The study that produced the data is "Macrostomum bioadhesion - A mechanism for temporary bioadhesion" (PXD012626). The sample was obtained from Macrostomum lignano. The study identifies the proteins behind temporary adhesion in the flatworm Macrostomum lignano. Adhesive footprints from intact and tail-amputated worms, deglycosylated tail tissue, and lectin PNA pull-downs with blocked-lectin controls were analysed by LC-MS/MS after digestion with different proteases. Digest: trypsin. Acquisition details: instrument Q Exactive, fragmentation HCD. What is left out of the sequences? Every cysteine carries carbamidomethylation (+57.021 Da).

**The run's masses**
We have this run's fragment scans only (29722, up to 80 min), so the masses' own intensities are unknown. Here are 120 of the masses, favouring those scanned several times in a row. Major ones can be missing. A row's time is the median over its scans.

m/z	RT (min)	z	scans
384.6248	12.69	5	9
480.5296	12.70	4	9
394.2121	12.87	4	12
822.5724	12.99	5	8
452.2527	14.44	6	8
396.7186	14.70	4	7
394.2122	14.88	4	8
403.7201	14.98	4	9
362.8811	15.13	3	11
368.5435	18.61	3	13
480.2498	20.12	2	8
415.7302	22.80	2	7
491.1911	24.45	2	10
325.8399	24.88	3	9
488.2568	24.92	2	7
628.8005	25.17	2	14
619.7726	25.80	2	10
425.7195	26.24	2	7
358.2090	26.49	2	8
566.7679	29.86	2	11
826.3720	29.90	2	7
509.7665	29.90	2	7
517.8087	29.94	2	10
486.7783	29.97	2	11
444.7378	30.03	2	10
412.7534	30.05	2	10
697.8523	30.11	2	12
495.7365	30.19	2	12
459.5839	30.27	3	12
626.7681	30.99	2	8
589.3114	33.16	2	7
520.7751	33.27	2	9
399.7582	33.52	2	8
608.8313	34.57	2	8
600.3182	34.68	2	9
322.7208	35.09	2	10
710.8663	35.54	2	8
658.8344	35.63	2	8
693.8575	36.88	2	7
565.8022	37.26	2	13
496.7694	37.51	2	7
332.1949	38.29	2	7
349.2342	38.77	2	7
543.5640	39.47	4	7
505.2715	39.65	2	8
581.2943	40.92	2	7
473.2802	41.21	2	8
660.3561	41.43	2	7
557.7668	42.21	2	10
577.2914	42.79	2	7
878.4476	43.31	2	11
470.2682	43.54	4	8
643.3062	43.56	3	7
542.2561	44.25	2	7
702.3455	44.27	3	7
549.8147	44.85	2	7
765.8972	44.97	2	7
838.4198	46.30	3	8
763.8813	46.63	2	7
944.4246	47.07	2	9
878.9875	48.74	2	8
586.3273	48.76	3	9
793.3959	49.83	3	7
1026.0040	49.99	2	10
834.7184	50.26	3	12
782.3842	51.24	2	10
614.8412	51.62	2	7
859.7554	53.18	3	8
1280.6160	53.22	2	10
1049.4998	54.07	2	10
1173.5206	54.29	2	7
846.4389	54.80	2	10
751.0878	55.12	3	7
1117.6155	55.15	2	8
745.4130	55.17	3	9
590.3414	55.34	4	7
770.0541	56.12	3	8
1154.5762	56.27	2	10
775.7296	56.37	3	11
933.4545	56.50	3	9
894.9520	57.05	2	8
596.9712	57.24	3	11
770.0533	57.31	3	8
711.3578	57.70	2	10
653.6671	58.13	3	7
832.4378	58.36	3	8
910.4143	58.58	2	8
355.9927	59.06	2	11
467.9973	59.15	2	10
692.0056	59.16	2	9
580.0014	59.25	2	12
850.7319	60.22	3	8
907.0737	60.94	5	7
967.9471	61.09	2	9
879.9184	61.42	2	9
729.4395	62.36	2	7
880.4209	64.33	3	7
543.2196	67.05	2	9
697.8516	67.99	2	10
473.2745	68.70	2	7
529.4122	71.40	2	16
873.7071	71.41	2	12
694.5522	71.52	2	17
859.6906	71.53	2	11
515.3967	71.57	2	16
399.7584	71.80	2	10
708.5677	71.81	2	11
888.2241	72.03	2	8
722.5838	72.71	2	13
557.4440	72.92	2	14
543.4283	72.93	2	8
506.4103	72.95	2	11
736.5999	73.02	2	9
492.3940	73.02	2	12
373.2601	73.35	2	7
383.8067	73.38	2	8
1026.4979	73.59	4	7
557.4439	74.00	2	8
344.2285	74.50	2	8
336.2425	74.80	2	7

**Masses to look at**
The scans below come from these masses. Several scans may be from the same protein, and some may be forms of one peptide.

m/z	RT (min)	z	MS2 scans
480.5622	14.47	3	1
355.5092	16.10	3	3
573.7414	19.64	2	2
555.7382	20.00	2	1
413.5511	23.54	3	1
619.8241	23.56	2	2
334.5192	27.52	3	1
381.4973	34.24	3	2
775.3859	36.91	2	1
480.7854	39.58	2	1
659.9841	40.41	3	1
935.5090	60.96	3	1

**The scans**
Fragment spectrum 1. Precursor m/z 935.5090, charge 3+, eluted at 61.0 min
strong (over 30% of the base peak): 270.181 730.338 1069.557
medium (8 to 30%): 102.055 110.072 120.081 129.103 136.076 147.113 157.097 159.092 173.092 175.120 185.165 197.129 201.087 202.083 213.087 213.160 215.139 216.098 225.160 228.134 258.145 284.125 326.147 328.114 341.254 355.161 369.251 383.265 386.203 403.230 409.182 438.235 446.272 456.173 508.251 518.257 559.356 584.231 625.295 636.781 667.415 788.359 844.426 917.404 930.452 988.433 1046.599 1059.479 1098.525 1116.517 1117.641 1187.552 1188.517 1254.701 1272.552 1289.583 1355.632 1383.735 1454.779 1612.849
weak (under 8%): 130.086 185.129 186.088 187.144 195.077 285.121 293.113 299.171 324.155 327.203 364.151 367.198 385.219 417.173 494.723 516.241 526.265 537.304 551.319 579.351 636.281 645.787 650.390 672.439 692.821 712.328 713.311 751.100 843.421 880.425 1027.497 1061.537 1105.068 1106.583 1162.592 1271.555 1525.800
Identified fragments: b3 (270.181), y21^2 (1069.557), b4 (369.251), a2 (129.103), y4 (446.272), y11 (1254.701), y10 (1117.641), y1 (175.120), y13 (1454.779), a4 (341.254), b2 (157.097), y15 (1612.849), internal PGGN (326.147), imm H (110.072), internal AAEH (409.182), y9 (1046.599), y5 (559.356), y12 (1383.735), b7 (667.415), imm E (102.055), internal VSA (258.145), b6-NH3 (579.351), internal PGGNTV (526.265), internal LNA (299.171), y22^2 (1105.068), internal VLN (327.203), b7-NH3 (650.390), y6 (672.439)
Call: GVLVLNAPGGNTVSAAEHACTLLLGLTR
Est. probability: 99%
Lower-ranked matches: none
Protein: D-3-phosphoglycerate dehydrogenase (BOX15_Mlig017968g3, A0A267G0J3)
Likely interfering peptide: ASHDTLYEAAETLLTAGESIPDDQQK (3+), giving y1 (147.113), y3 (403.230), y4 (518.257), b6 (625.295), y6 (730.338), b7 (788.359), y7 (843.421), b8 (917.404), y8 (930.452), b9 (988.433), b10 (1059.479), y10 (1116.517), y11 (1187.552), b11 (1188.517)

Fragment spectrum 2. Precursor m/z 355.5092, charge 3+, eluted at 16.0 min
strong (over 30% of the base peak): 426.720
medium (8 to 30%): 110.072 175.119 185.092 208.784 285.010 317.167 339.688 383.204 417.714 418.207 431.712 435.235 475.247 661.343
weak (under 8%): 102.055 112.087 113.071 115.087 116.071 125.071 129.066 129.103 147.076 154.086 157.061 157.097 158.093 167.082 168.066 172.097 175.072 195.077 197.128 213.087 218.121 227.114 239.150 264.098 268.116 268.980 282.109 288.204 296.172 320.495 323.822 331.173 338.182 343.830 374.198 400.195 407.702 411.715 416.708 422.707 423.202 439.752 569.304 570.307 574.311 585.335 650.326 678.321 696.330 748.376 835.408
Identified fragments: y7^2 (426.720), a2 (185.092), y3 (435.235), y1 (175.119), y6^2 (383.204), y8^2 (475.247), y5^2 (339.688), y8^3 (317.167), y7-H2O^2 (417.714), y5-NH3 (661.343), y3-NH3 (418.207), imm R-NH3 (112.087), internal SS-CO (147.076), b2-H2O (195.077), internal SS (175.072), b2 (213.087), y6-NH3 (748.376), y1-NH3 (158.093), b3-H2O (282.109), y2 (338.182), y3^2 (218.121), y4-NH3 (574.311), y4^2 (296.172), y5-NH3^2 (331.173), internal SS-H2O (157.061), y6-H2O^2 (374.198), y7-NH3 (835.408)
Call: DPSSSRPYR
Est. probability: 99%
Lower-ranked matches: none
Protein: VWFA domain-containing protein (BOX15_Mlig028212g1, A0A267GD50)

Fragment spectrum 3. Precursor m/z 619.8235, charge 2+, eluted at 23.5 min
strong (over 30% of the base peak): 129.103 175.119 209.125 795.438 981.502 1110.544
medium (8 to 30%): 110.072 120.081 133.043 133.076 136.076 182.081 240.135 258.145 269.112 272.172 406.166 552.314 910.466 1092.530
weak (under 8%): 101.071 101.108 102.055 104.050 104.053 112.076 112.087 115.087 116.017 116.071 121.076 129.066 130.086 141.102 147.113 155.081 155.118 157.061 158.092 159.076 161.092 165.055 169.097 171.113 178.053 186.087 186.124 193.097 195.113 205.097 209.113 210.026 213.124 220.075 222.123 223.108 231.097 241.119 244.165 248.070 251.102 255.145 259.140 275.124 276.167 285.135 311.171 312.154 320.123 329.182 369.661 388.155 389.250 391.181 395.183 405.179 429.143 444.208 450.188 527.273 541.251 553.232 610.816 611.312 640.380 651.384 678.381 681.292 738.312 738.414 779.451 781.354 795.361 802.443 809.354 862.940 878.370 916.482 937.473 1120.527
Identified fragments: y9 (981.502), y10 (1110.544), y7 (795.438), y1 (175.119), b2-H2O (240.135), imm Y (136.076), y8 (910.466), y4 (552.314), b2 (258.145), y10-H2O (1092.530), y5 (651.384), parent-NH3^2 (611.312), b2-NH3 (241.119), a1 (101.108), b4 (444.208), y2-NH3 (259.140), b3-H2O (311.171), b3 (329.182), imm E (102.055), y1-NH3 (158.092), y2 (276.167), y6 (738.414), imm R-NH3 (112.087), y3 (389.250), parent-H2O^2 (610.816), b3-NH3 (312.154)
Call: KEADGSVYITR
Est. probability: 99%
Lower-ranked matches: none
Protein: VWFA domain-containing protein (BOX15_Mlig028212g1, A0A267GD50)

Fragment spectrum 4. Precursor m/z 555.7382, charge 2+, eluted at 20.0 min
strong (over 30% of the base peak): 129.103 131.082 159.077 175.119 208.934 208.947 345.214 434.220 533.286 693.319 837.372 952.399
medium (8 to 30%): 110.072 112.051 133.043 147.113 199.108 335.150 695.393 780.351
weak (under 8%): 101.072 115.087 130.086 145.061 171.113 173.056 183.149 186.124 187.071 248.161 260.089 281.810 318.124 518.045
Identified fragments: a2 (131.082), b2 (159.077), y8 (952.399), y1 (175.119), y5 (693.319), y3 (434.220), y7 (837.372), y4 (533.286), y2 (335.150), imm C(cam) (133.043), y6 (780.351), internal DG (173.056), internal GS (145.061), internal AD (187.071), y2-NH3 (318.124), internal DGS (260.089)
Call: SADGSCVVCR
Est. probability: 99%
Lower-ranked matches: none
Protein: D-3-phosphoglycerate dehydrogenase (BOX15_Mlig017968g3, A0A267G0J3)

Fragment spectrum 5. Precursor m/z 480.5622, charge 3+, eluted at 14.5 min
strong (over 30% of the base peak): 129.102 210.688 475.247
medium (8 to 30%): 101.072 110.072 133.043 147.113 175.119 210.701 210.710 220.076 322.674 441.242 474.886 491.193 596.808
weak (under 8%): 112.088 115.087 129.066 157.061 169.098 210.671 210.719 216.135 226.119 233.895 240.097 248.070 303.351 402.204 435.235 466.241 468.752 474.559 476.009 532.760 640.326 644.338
Relative to scan 2, the neutral mass is about 375.16 Da heavier. Shared peaks include that scan's y1, y3 and y8^2.
Identified fragments: y8^2 (475.247), y1 (175.119), a1 (133.043), parent-NH3^3 (474.886), b4 (491.193), y10^2 (596.808), a2 (220.076), y9^2 (532.760), y11^2 (640.326), parent-H2O^3 (474.559), b2 (248.070), y3 (435.235), y8-H2O^2 (466.241), internal SK (216.135), imm R-NH3 (112.088)
Call: CSKDPSSSRPYR
Est. probability: 95%
Lower-ranked matches: none
Protein: VWFA domain-containing protein (BOX15_Mlig028212g1, A0A267GD50)

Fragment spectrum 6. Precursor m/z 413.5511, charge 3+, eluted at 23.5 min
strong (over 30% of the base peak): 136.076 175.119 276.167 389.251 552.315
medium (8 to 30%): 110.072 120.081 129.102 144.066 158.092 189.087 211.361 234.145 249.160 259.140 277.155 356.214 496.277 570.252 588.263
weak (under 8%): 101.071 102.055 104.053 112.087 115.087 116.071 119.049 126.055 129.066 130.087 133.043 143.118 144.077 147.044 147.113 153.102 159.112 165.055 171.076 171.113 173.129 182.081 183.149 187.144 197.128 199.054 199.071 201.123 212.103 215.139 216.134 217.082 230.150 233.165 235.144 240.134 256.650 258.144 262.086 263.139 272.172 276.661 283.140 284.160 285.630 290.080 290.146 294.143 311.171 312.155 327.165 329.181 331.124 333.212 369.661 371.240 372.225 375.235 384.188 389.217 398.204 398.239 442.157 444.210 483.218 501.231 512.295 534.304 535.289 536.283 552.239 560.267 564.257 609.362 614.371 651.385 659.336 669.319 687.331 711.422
Same neutral mass as scan 3, in a different charge state and at about the same time. Shared peaks include that scan's b2, b3, b4, y1, y2, y3, y4 and y5.
Identified fragments: imm Y (136.076), y4 (552.315), y3 (389.251), y1 (175.119), y2 (276.167), b6 (588.263), internal YI-CO (249.160), b6-H2O (570.252), y2-NH3 (259.140), internal YI (277.155), y1-NH3 (158.092), b7 (687.331), b4 (444.210), internal VY-CO (235.144), b7-H2O (669.319), b2-H2O (240.134), y5 (651.385), a7 (659.336), b2 (258.144), y4^2 (276.661), internal IT-CO (187.144), b5 (501.231), internal IT (215.139), b3 (329.181), internal IT-H2O (197.128), y4-H2O (534.304), internal ADGS (331.124), y4-NH3 (535.289), imm E (102.055), y3-NH3 (372.225), a6 (560.267), y7-H2O^2 (389.217), y3-H2O (371.240), a2 (230.150), imm R-NH3 (112.087), b3-H2O (311.171), b6-H2O^2 (285.630), b5-H2O (483.218), internal VY (263.139), b3-NH3 (312.155)
Call: KEADGSVYITR
Est. probability: 99%
Lower-ranked matches: none
Protein: VWFA domain-containing protein (BOX15_Mlig028212g1, A0A267GD50)

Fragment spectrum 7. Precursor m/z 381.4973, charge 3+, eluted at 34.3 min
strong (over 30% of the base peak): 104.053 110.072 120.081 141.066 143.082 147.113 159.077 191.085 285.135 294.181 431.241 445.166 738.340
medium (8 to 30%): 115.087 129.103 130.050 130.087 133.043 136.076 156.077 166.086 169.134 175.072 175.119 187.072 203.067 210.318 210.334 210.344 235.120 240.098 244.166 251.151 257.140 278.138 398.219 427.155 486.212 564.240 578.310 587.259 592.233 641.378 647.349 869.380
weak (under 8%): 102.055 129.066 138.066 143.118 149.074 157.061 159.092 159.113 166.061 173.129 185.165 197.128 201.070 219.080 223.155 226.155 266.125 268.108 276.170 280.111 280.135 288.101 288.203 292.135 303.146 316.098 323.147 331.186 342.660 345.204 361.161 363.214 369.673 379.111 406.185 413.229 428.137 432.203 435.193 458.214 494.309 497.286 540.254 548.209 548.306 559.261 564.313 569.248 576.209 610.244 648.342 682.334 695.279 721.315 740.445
Identified fragments: imm H (110.072), imm F (120.081), y5 (738.340), internal CFH (445.166), imm M (104.053), a2 (159.077), y3 (431.241), y2 (294.181), y1 (147.113), y1-H2O (129.103), imm C(cam) (133.043), b2 (187.072), y1-NH3 (130.087), y4 (578.310), y6 (869.380), internal CFHF (592.233), internal FHF (432.203), y5^2 (369.673), y6^2 (435.193), internal SMC (379.111), y5-NH3 (721.315), internal MCFH (576.209), y2-H2O (276.170), y3-H2O (413.229), y5-NH3^2 (361.161)
Call: ADSMCFHFK
Est. probability: 99%
Lower-ranked matches: none
Protein: VWFA domain-containing protein (BOX15_Mlig028212g1, A0A267GD50)

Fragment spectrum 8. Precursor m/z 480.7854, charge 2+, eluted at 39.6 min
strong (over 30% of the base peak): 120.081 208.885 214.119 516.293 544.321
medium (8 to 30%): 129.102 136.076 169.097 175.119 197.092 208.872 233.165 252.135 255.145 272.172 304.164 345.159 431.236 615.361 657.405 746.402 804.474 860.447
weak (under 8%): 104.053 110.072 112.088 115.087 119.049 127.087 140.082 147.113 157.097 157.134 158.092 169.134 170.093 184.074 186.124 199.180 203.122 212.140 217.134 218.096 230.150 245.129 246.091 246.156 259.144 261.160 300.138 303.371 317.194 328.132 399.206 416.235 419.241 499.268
Identified fragments: imm F (120.081), y5 (544.321), a2 (129.102), y1 (175.119), y7 (804.474), y6 (657.405), y4 (431.236), b3 (304.164), b2 (157.097), y1-NH3 (158.092), y3 (317.194), y2 (246.156), imm R-NH3 (112.088)
Call: GVFIINAAR
Est. probability: 99%
Lower-ranked matches: none
Protein: D-3-phosphoglycerate dehydrogenase (BOX15_Mlig017968g3, A0A267G0J3)

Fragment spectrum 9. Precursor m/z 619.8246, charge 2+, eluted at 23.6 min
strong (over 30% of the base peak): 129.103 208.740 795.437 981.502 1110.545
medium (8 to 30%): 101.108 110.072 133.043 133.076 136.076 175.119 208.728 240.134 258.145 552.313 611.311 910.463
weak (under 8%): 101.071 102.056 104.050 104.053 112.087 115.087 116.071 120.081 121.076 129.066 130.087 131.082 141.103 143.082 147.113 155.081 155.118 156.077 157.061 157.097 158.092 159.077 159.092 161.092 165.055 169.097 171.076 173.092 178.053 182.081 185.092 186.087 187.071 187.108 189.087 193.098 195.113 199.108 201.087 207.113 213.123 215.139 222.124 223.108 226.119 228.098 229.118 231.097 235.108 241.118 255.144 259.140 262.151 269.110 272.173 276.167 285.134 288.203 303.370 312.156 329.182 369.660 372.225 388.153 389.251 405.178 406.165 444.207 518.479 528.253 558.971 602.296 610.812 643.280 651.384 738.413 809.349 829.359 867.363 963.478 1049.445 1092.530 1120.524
The same precursor as scan 3 and at about the same time. Shared peaks include that scan's y3, y4, y5, y6, y7, y8, y9 and y10.
Identified fragments: y9 (981.502), y7 (795.437), y10 (1110.545), b2-H2O (240.134), y1 (175.119), y8 (910.463), imm Y (136.076), y4 (552.313), b2 (258.145), a1 (101.108), parent-NH3^2 (611.311), b4 (444.207), b2-NH3 (241.118), y10-H2O (1092.530), y5 (651.384), y6 (738.413), y2-NH3 (259.140), y3 (389.251), y1-NH3 (158.092), imm E (102.056), y2 (276.167), internal SV (187.108), internal AD-CO (159.077), imm R-NH3 (112.087), parent-H2O^2 (610.812), b9 (963.478), b3-NH3 (312.156), internal AD (187.071), b3 (329.182), internal EA-CO (173.092), internal IT (215.139), internal EA (201.087), y3-NH3 (372.225), internal SV-H2O (169.097)
Call: KEADGSVYITR
Est. probability: 99%
Lower-ranked matches: none
Protein: VWFA domain-containing protein (BOX15_Mlig028212g1, A0A267GD50)

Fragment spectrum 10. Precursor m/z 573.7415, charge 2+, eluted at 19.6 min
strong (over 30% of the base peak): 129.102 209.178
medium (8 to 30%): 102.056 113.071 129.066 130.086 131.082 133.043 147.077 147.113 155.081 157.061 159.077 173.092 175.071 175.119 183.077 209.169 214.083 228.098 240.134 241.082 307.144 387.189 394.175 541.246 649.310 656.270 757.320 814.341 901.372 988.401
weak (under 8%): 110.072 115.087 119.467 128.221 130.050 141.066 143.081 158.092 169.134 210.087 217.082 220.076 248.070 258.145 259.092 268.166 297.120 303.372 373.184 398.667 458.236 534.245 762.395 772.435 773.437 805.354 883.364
Identified fragments: y1-H2O (129.102), y7 (814.341), b2 (159.077), y3 (394.175), a2 (131.082), imm C(cam) (133.043), y8 (901.372), y4 (541.246), y2 (307.144), y9 (988.401), y6 (757.320), y1 (147.113), y5 (656.270), y1-NH3 (130.086), b3-H2O (228.098), b2-H2O (141.066), y8-H2O (883.364), y7-H2O^2 (398.667)
Call: ASSSGTDFSCK
Est. probability: 99%
Lower-ranked matches: none
Protein: VWFA domain-containing protein (BOX15_Mlig028212g1, A0A267GD50)

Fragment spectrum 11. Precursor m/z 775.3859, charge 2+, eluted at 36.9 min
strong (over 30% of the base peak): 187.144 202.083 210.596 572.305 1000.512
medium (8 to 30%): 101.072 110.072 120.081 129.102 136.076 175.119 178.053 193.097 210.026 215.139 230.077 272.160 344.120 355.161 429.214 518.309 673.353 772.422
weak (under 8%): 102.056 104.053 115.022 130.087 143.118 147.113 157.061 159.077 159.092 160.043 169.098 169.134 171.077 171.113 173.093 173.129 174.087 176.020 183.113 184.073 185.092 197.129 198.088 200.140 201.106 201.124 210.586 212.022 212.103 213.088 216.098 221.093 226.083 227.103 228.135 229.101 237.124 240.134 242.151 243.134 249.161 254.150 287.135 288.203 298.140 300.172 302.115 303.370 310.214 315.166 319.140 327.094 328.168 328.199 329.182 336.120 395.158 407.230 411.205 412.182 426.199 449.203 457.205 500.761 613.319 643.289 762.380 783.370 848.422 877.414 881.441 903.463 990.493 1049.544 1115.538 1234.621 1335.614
Identified fragments: a2 (187.144), y5 (572.305), y9 (1000.512), b2 (215.139), imm Y (136.076), y1-H2O (129.102), y6 (673.353), b3 (272.160), imm Q (101.072), internal PEQ (355.161), internal PMVT (429.214), internal GY-CO (193.097), y7 (772.422), y2-NH3 (201.124), internal PM (229.101), y9^2 (500.761), y10 (1115.538), y2-H2O (200.140), b2-H2O (197.129), y3-NH3 (329.182), y1 (147.113), internal GY (221.093), imm M (104.053), internal IG (171.113), internal PM-CO (201.106), b3-H2O (254.150), y1-NH3 (130.087), internal GYD (336.120), internal PEQA (426.199), internal DP (213.088), y3-H2O (328.199), imm E (102.056), internal IGYD (449.203), b8 (877.414), internal PMV (328.168), y8 (903.463), internal IG-CO (143.118), internal DP-CO (185.092), internal PE (227.103)
Call: TIGYDPMVTPEQAK
Est. probability: 99%
Lower-ranked matches: none
Protein: D-3-phosphoglycerate dehydrogenase (BOX15_Mlig017968g3, A0A267G0J3)

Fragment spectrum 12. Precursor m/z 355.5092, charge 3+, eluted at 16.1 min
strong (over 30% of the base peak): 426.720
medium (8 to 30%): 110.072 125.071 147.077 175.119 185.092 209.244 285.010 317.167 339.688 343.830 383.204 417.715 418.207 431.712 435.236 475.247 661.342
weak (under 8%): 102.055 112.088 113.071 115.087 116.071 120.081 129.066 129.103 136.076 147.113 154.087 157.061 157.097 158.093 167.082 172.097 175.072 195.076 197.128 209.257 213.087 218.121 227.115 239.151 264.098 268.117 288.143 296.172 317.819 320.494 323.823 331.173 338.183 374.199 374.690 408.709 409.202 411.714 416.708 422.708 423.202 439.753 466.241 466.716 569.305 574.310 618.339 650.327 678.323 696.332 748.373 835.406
Same precursor as scan 2 and at about the same time. The peaks in common include scan 2's y3, y3^2, y4^2, y5^2, y6^2, y7^2, y8^2 and y8^3.
Identified fragments: y7^2 (426.720), a2 (185.092), y3 (435.236), y6^2 (383.204), y1 (175.119), y8^2 (475.247), y5^2 (339.688), y7-H2O^2 (417.715), y3-NH3 (418.207), y8^3 (317.167), internal SS-CO (147.077), y5-NH3 (661.342), b2 (213.087), internal SS (175.072), b2-H2O (195.076), imm R-NH3 (112.088), y1-NH3 (158.093), y2 (338.183), y6-NH3 (748.373), y5-NH3^2 (331.173), y6-H2O^2 (374.199), y3^2 (218.121), y8-H2O^2 (466.241), internal SS-H2O (157.061), y4^2 (296.172), imm Y (136.076), y4-NH3 (574.310), y7-NH3 (835.406), y6-NH3^2 (374.690)
Call: DPSSSRPYR
Est. probability: 99%
Lower-ranked matches: none
Protein: VWFA domain-containing protein (BOX15_Mlig028212g1, A0A267GD50)

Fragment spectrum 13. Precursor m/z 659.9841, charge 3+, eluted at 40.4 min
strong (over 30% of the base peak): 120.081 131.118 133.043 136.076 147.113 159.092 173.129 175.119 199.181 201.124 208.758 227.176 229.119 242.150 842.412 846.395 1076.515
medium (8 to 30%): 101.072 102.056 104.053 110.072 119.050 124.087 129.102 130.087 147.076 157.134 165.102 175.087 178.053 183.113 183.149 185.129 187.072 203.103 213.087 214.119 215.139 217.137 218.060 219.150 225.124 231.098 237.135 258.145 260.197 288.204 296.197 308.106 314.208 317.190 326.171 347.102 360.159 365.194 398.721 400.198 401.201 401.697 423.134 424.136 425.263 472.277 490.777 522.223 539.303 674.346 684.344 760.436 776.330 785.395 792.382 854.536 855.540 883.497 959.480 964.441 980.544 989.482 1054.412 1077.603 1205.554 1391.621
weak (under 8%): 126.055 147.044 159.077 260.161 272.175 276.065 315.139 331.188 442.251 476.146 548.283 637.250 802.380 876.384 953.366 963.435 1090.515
Identified fragments: a2 (199.181), imm F (120.081), y1 (175.119), y8 (842.412), y10 (1076.515), b2 (227.176), imm C(cam) (133.043), internal CGE (347.102), imm H (110.072), y3 (425.263), y6 (684.344), y9 (989.482), b3-H2O (296.197), y11 (1205.554), imm E (102.056), y14^2 (776.330), y7 (785.395), y13 (1391.621), b3 (314.208), y2 (288.204), internal CGEE (476.146), y16^2 (876.384)
Call: LISLCGEESFGTGSDHIR
Est. probability: 99%
Lower-ranked matches: none
Protein: phosphoglucomutase (alpha-D-glucose-1,6-bisphosphate-dependent) (BOX15_Mlig002733g1, A0A267FSY2)

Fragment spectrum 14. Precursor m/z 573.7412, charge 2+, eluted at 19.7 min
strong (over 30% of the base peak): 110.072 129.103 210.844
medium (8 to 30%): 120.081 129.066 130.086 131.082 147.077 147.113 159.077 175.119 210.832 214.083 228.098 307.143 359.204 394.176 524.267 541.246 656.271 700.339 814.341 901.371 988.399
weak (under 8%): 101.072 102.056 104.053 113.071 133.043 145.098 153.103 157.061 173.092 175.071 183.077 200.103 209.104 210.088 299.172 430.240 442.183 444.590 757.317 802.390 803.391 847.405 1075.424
Same precursor as scan 10 and at about the same time. The peaks in common include that scan's y2, y3, y4, y5, y6, y7, y8 and y9.
Identified fragments: y1-H2O (129.103), a2 (131.082), y7 (814.341), y3 (394.176), b2 (159.077), y2 (307.143), y4 (541.246), y1 (147.113), y8 (901.371), y9 (988.399), b3-H2O (228.098), imm F (120.081), y1-NH3 (130.086), internal SS-CO (147.077), y5 (656.271), y8-H2O^2 (442.183), internal SS-H2O (157.061), y6 (757.317), imm C(cam) (133.043), internal SS (175.071)
Call: ASSSGTDFSCK
Est. probability: 99%
Lower-ranked matches: none
Protein: VWFA domain-containing protein (BOX15_Mlig028212g1, A0A267GD50)

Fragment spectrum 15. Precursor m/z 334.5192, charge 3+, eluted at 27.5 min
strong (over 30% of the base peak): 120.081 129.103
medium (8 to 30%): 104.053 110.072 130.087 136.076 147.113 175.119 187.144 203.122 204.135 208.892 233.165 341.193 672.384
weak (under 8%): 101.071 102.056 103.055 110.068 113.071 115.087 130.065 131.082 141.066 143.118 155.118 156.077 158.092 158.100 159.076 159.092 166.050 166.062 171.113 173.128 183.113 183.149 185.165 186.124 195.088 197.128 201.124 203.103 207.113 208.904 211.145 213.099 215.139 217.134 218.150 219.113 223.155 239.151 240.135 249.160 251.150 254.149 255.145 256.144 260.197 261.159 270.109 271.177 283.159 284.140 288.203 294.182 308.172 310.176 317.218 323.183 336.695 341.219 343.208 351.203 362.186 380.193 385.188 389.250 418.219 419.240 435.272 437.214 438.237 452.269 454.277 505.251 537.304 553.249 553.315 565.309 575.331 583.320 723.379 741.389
Identified fragments: imm F (120.081), y1-H2O (129.103), imm H (110.072), y1 (147.113), y2 (204.135), y1-NH3 (130.087), a2 (233.165), y3 (341.193), y4 (454.277), y5 (583.320), imm E (102.056), y5-H2O (565.309), internal ELH (380.193), y2-H2O (186.124), y7-H2O (723.379), y7 (741.389), internal LHG (308.172), y3-H2O (323.183), internal ELHG (437.214), y5-H2O^2 (283.159), b2 (261.159)
Call: FLGTELHGK
Est. probability: 99%
Lower-ranked matches: none
Protein: D-3-phosphoglycerate dehydrogenase (BOX15_Mlig017968g3, A0A267G0J3)

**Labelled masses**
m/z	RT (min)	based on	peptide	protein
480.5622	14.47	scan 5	CSKDPSSSRPYR	VWFA domain-containing protein (A0A267GD50)
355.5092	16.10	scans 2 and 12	DPSSSRPYR	VWFA domain-containing protein (A0A267GD50)
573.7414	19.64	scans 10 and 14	ASSSGTDFSCK	VWFA domain-containing protein (A0A267GD50)
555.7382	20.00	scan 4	SADGSCVVCR	D-3-phosphoglycerate dehydrogenase (A0A267G0J3)
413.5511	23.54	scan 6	KEADGSVYITR	VWFA domain-containing protein (A0A267GD50)
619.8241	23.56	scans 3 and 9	KEADGSVYITR	VWFA domain-containing protein (A0A267GD50)
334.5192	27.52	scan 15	FLGTELHGK	D-3-phosphoglycerate dehydrogenase (A0A267G0J3)
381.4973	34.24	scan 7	ADSMCFHFK	VWFA domain-containing protein (A0A267GD50)
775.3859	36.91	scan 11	TIGYDPMVTPEQAK	D-3-phosphoglycerate dehydrogenase (A0A267G0J3)
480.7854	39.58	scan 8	GVFIINAAR	D-3-phosphoglycerate dehydrogenase (A0A267G0J3)
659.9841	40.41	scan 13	LISLCGEESFGTGSDHIR	phosphoglucomutase (alpha-D-glucose-1,6-bisphosphate-dependent) (A0A267FSY2)
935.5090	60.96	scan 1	GVLVLNAPGGNTVSAAEHACTLLLGLTR	D-3-phosphoglycerate dehydrogenase (A0A267G0J3)

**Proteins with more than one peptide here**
- Scans 1, 4, 8, 11 and 15: 5 peptides of D-3-phosphoglycerate dehydrogenase (BOX15_Mlig017968g3, A0A267G0J3). These scans cover residues 185-212, 231-239, 264-277, 321-329 and 581-590 of its 607 residues.
- Scans 2, 3, 5, 6, 7, 9, 10, 12 and 14: 5 peptides of VWFA domain-containing protein (BOX15_Mlig028212g1, A0A267GD50). These scans cover residues 1614-1634, 1647-1657 and 1669-1679 of its 1691 residues.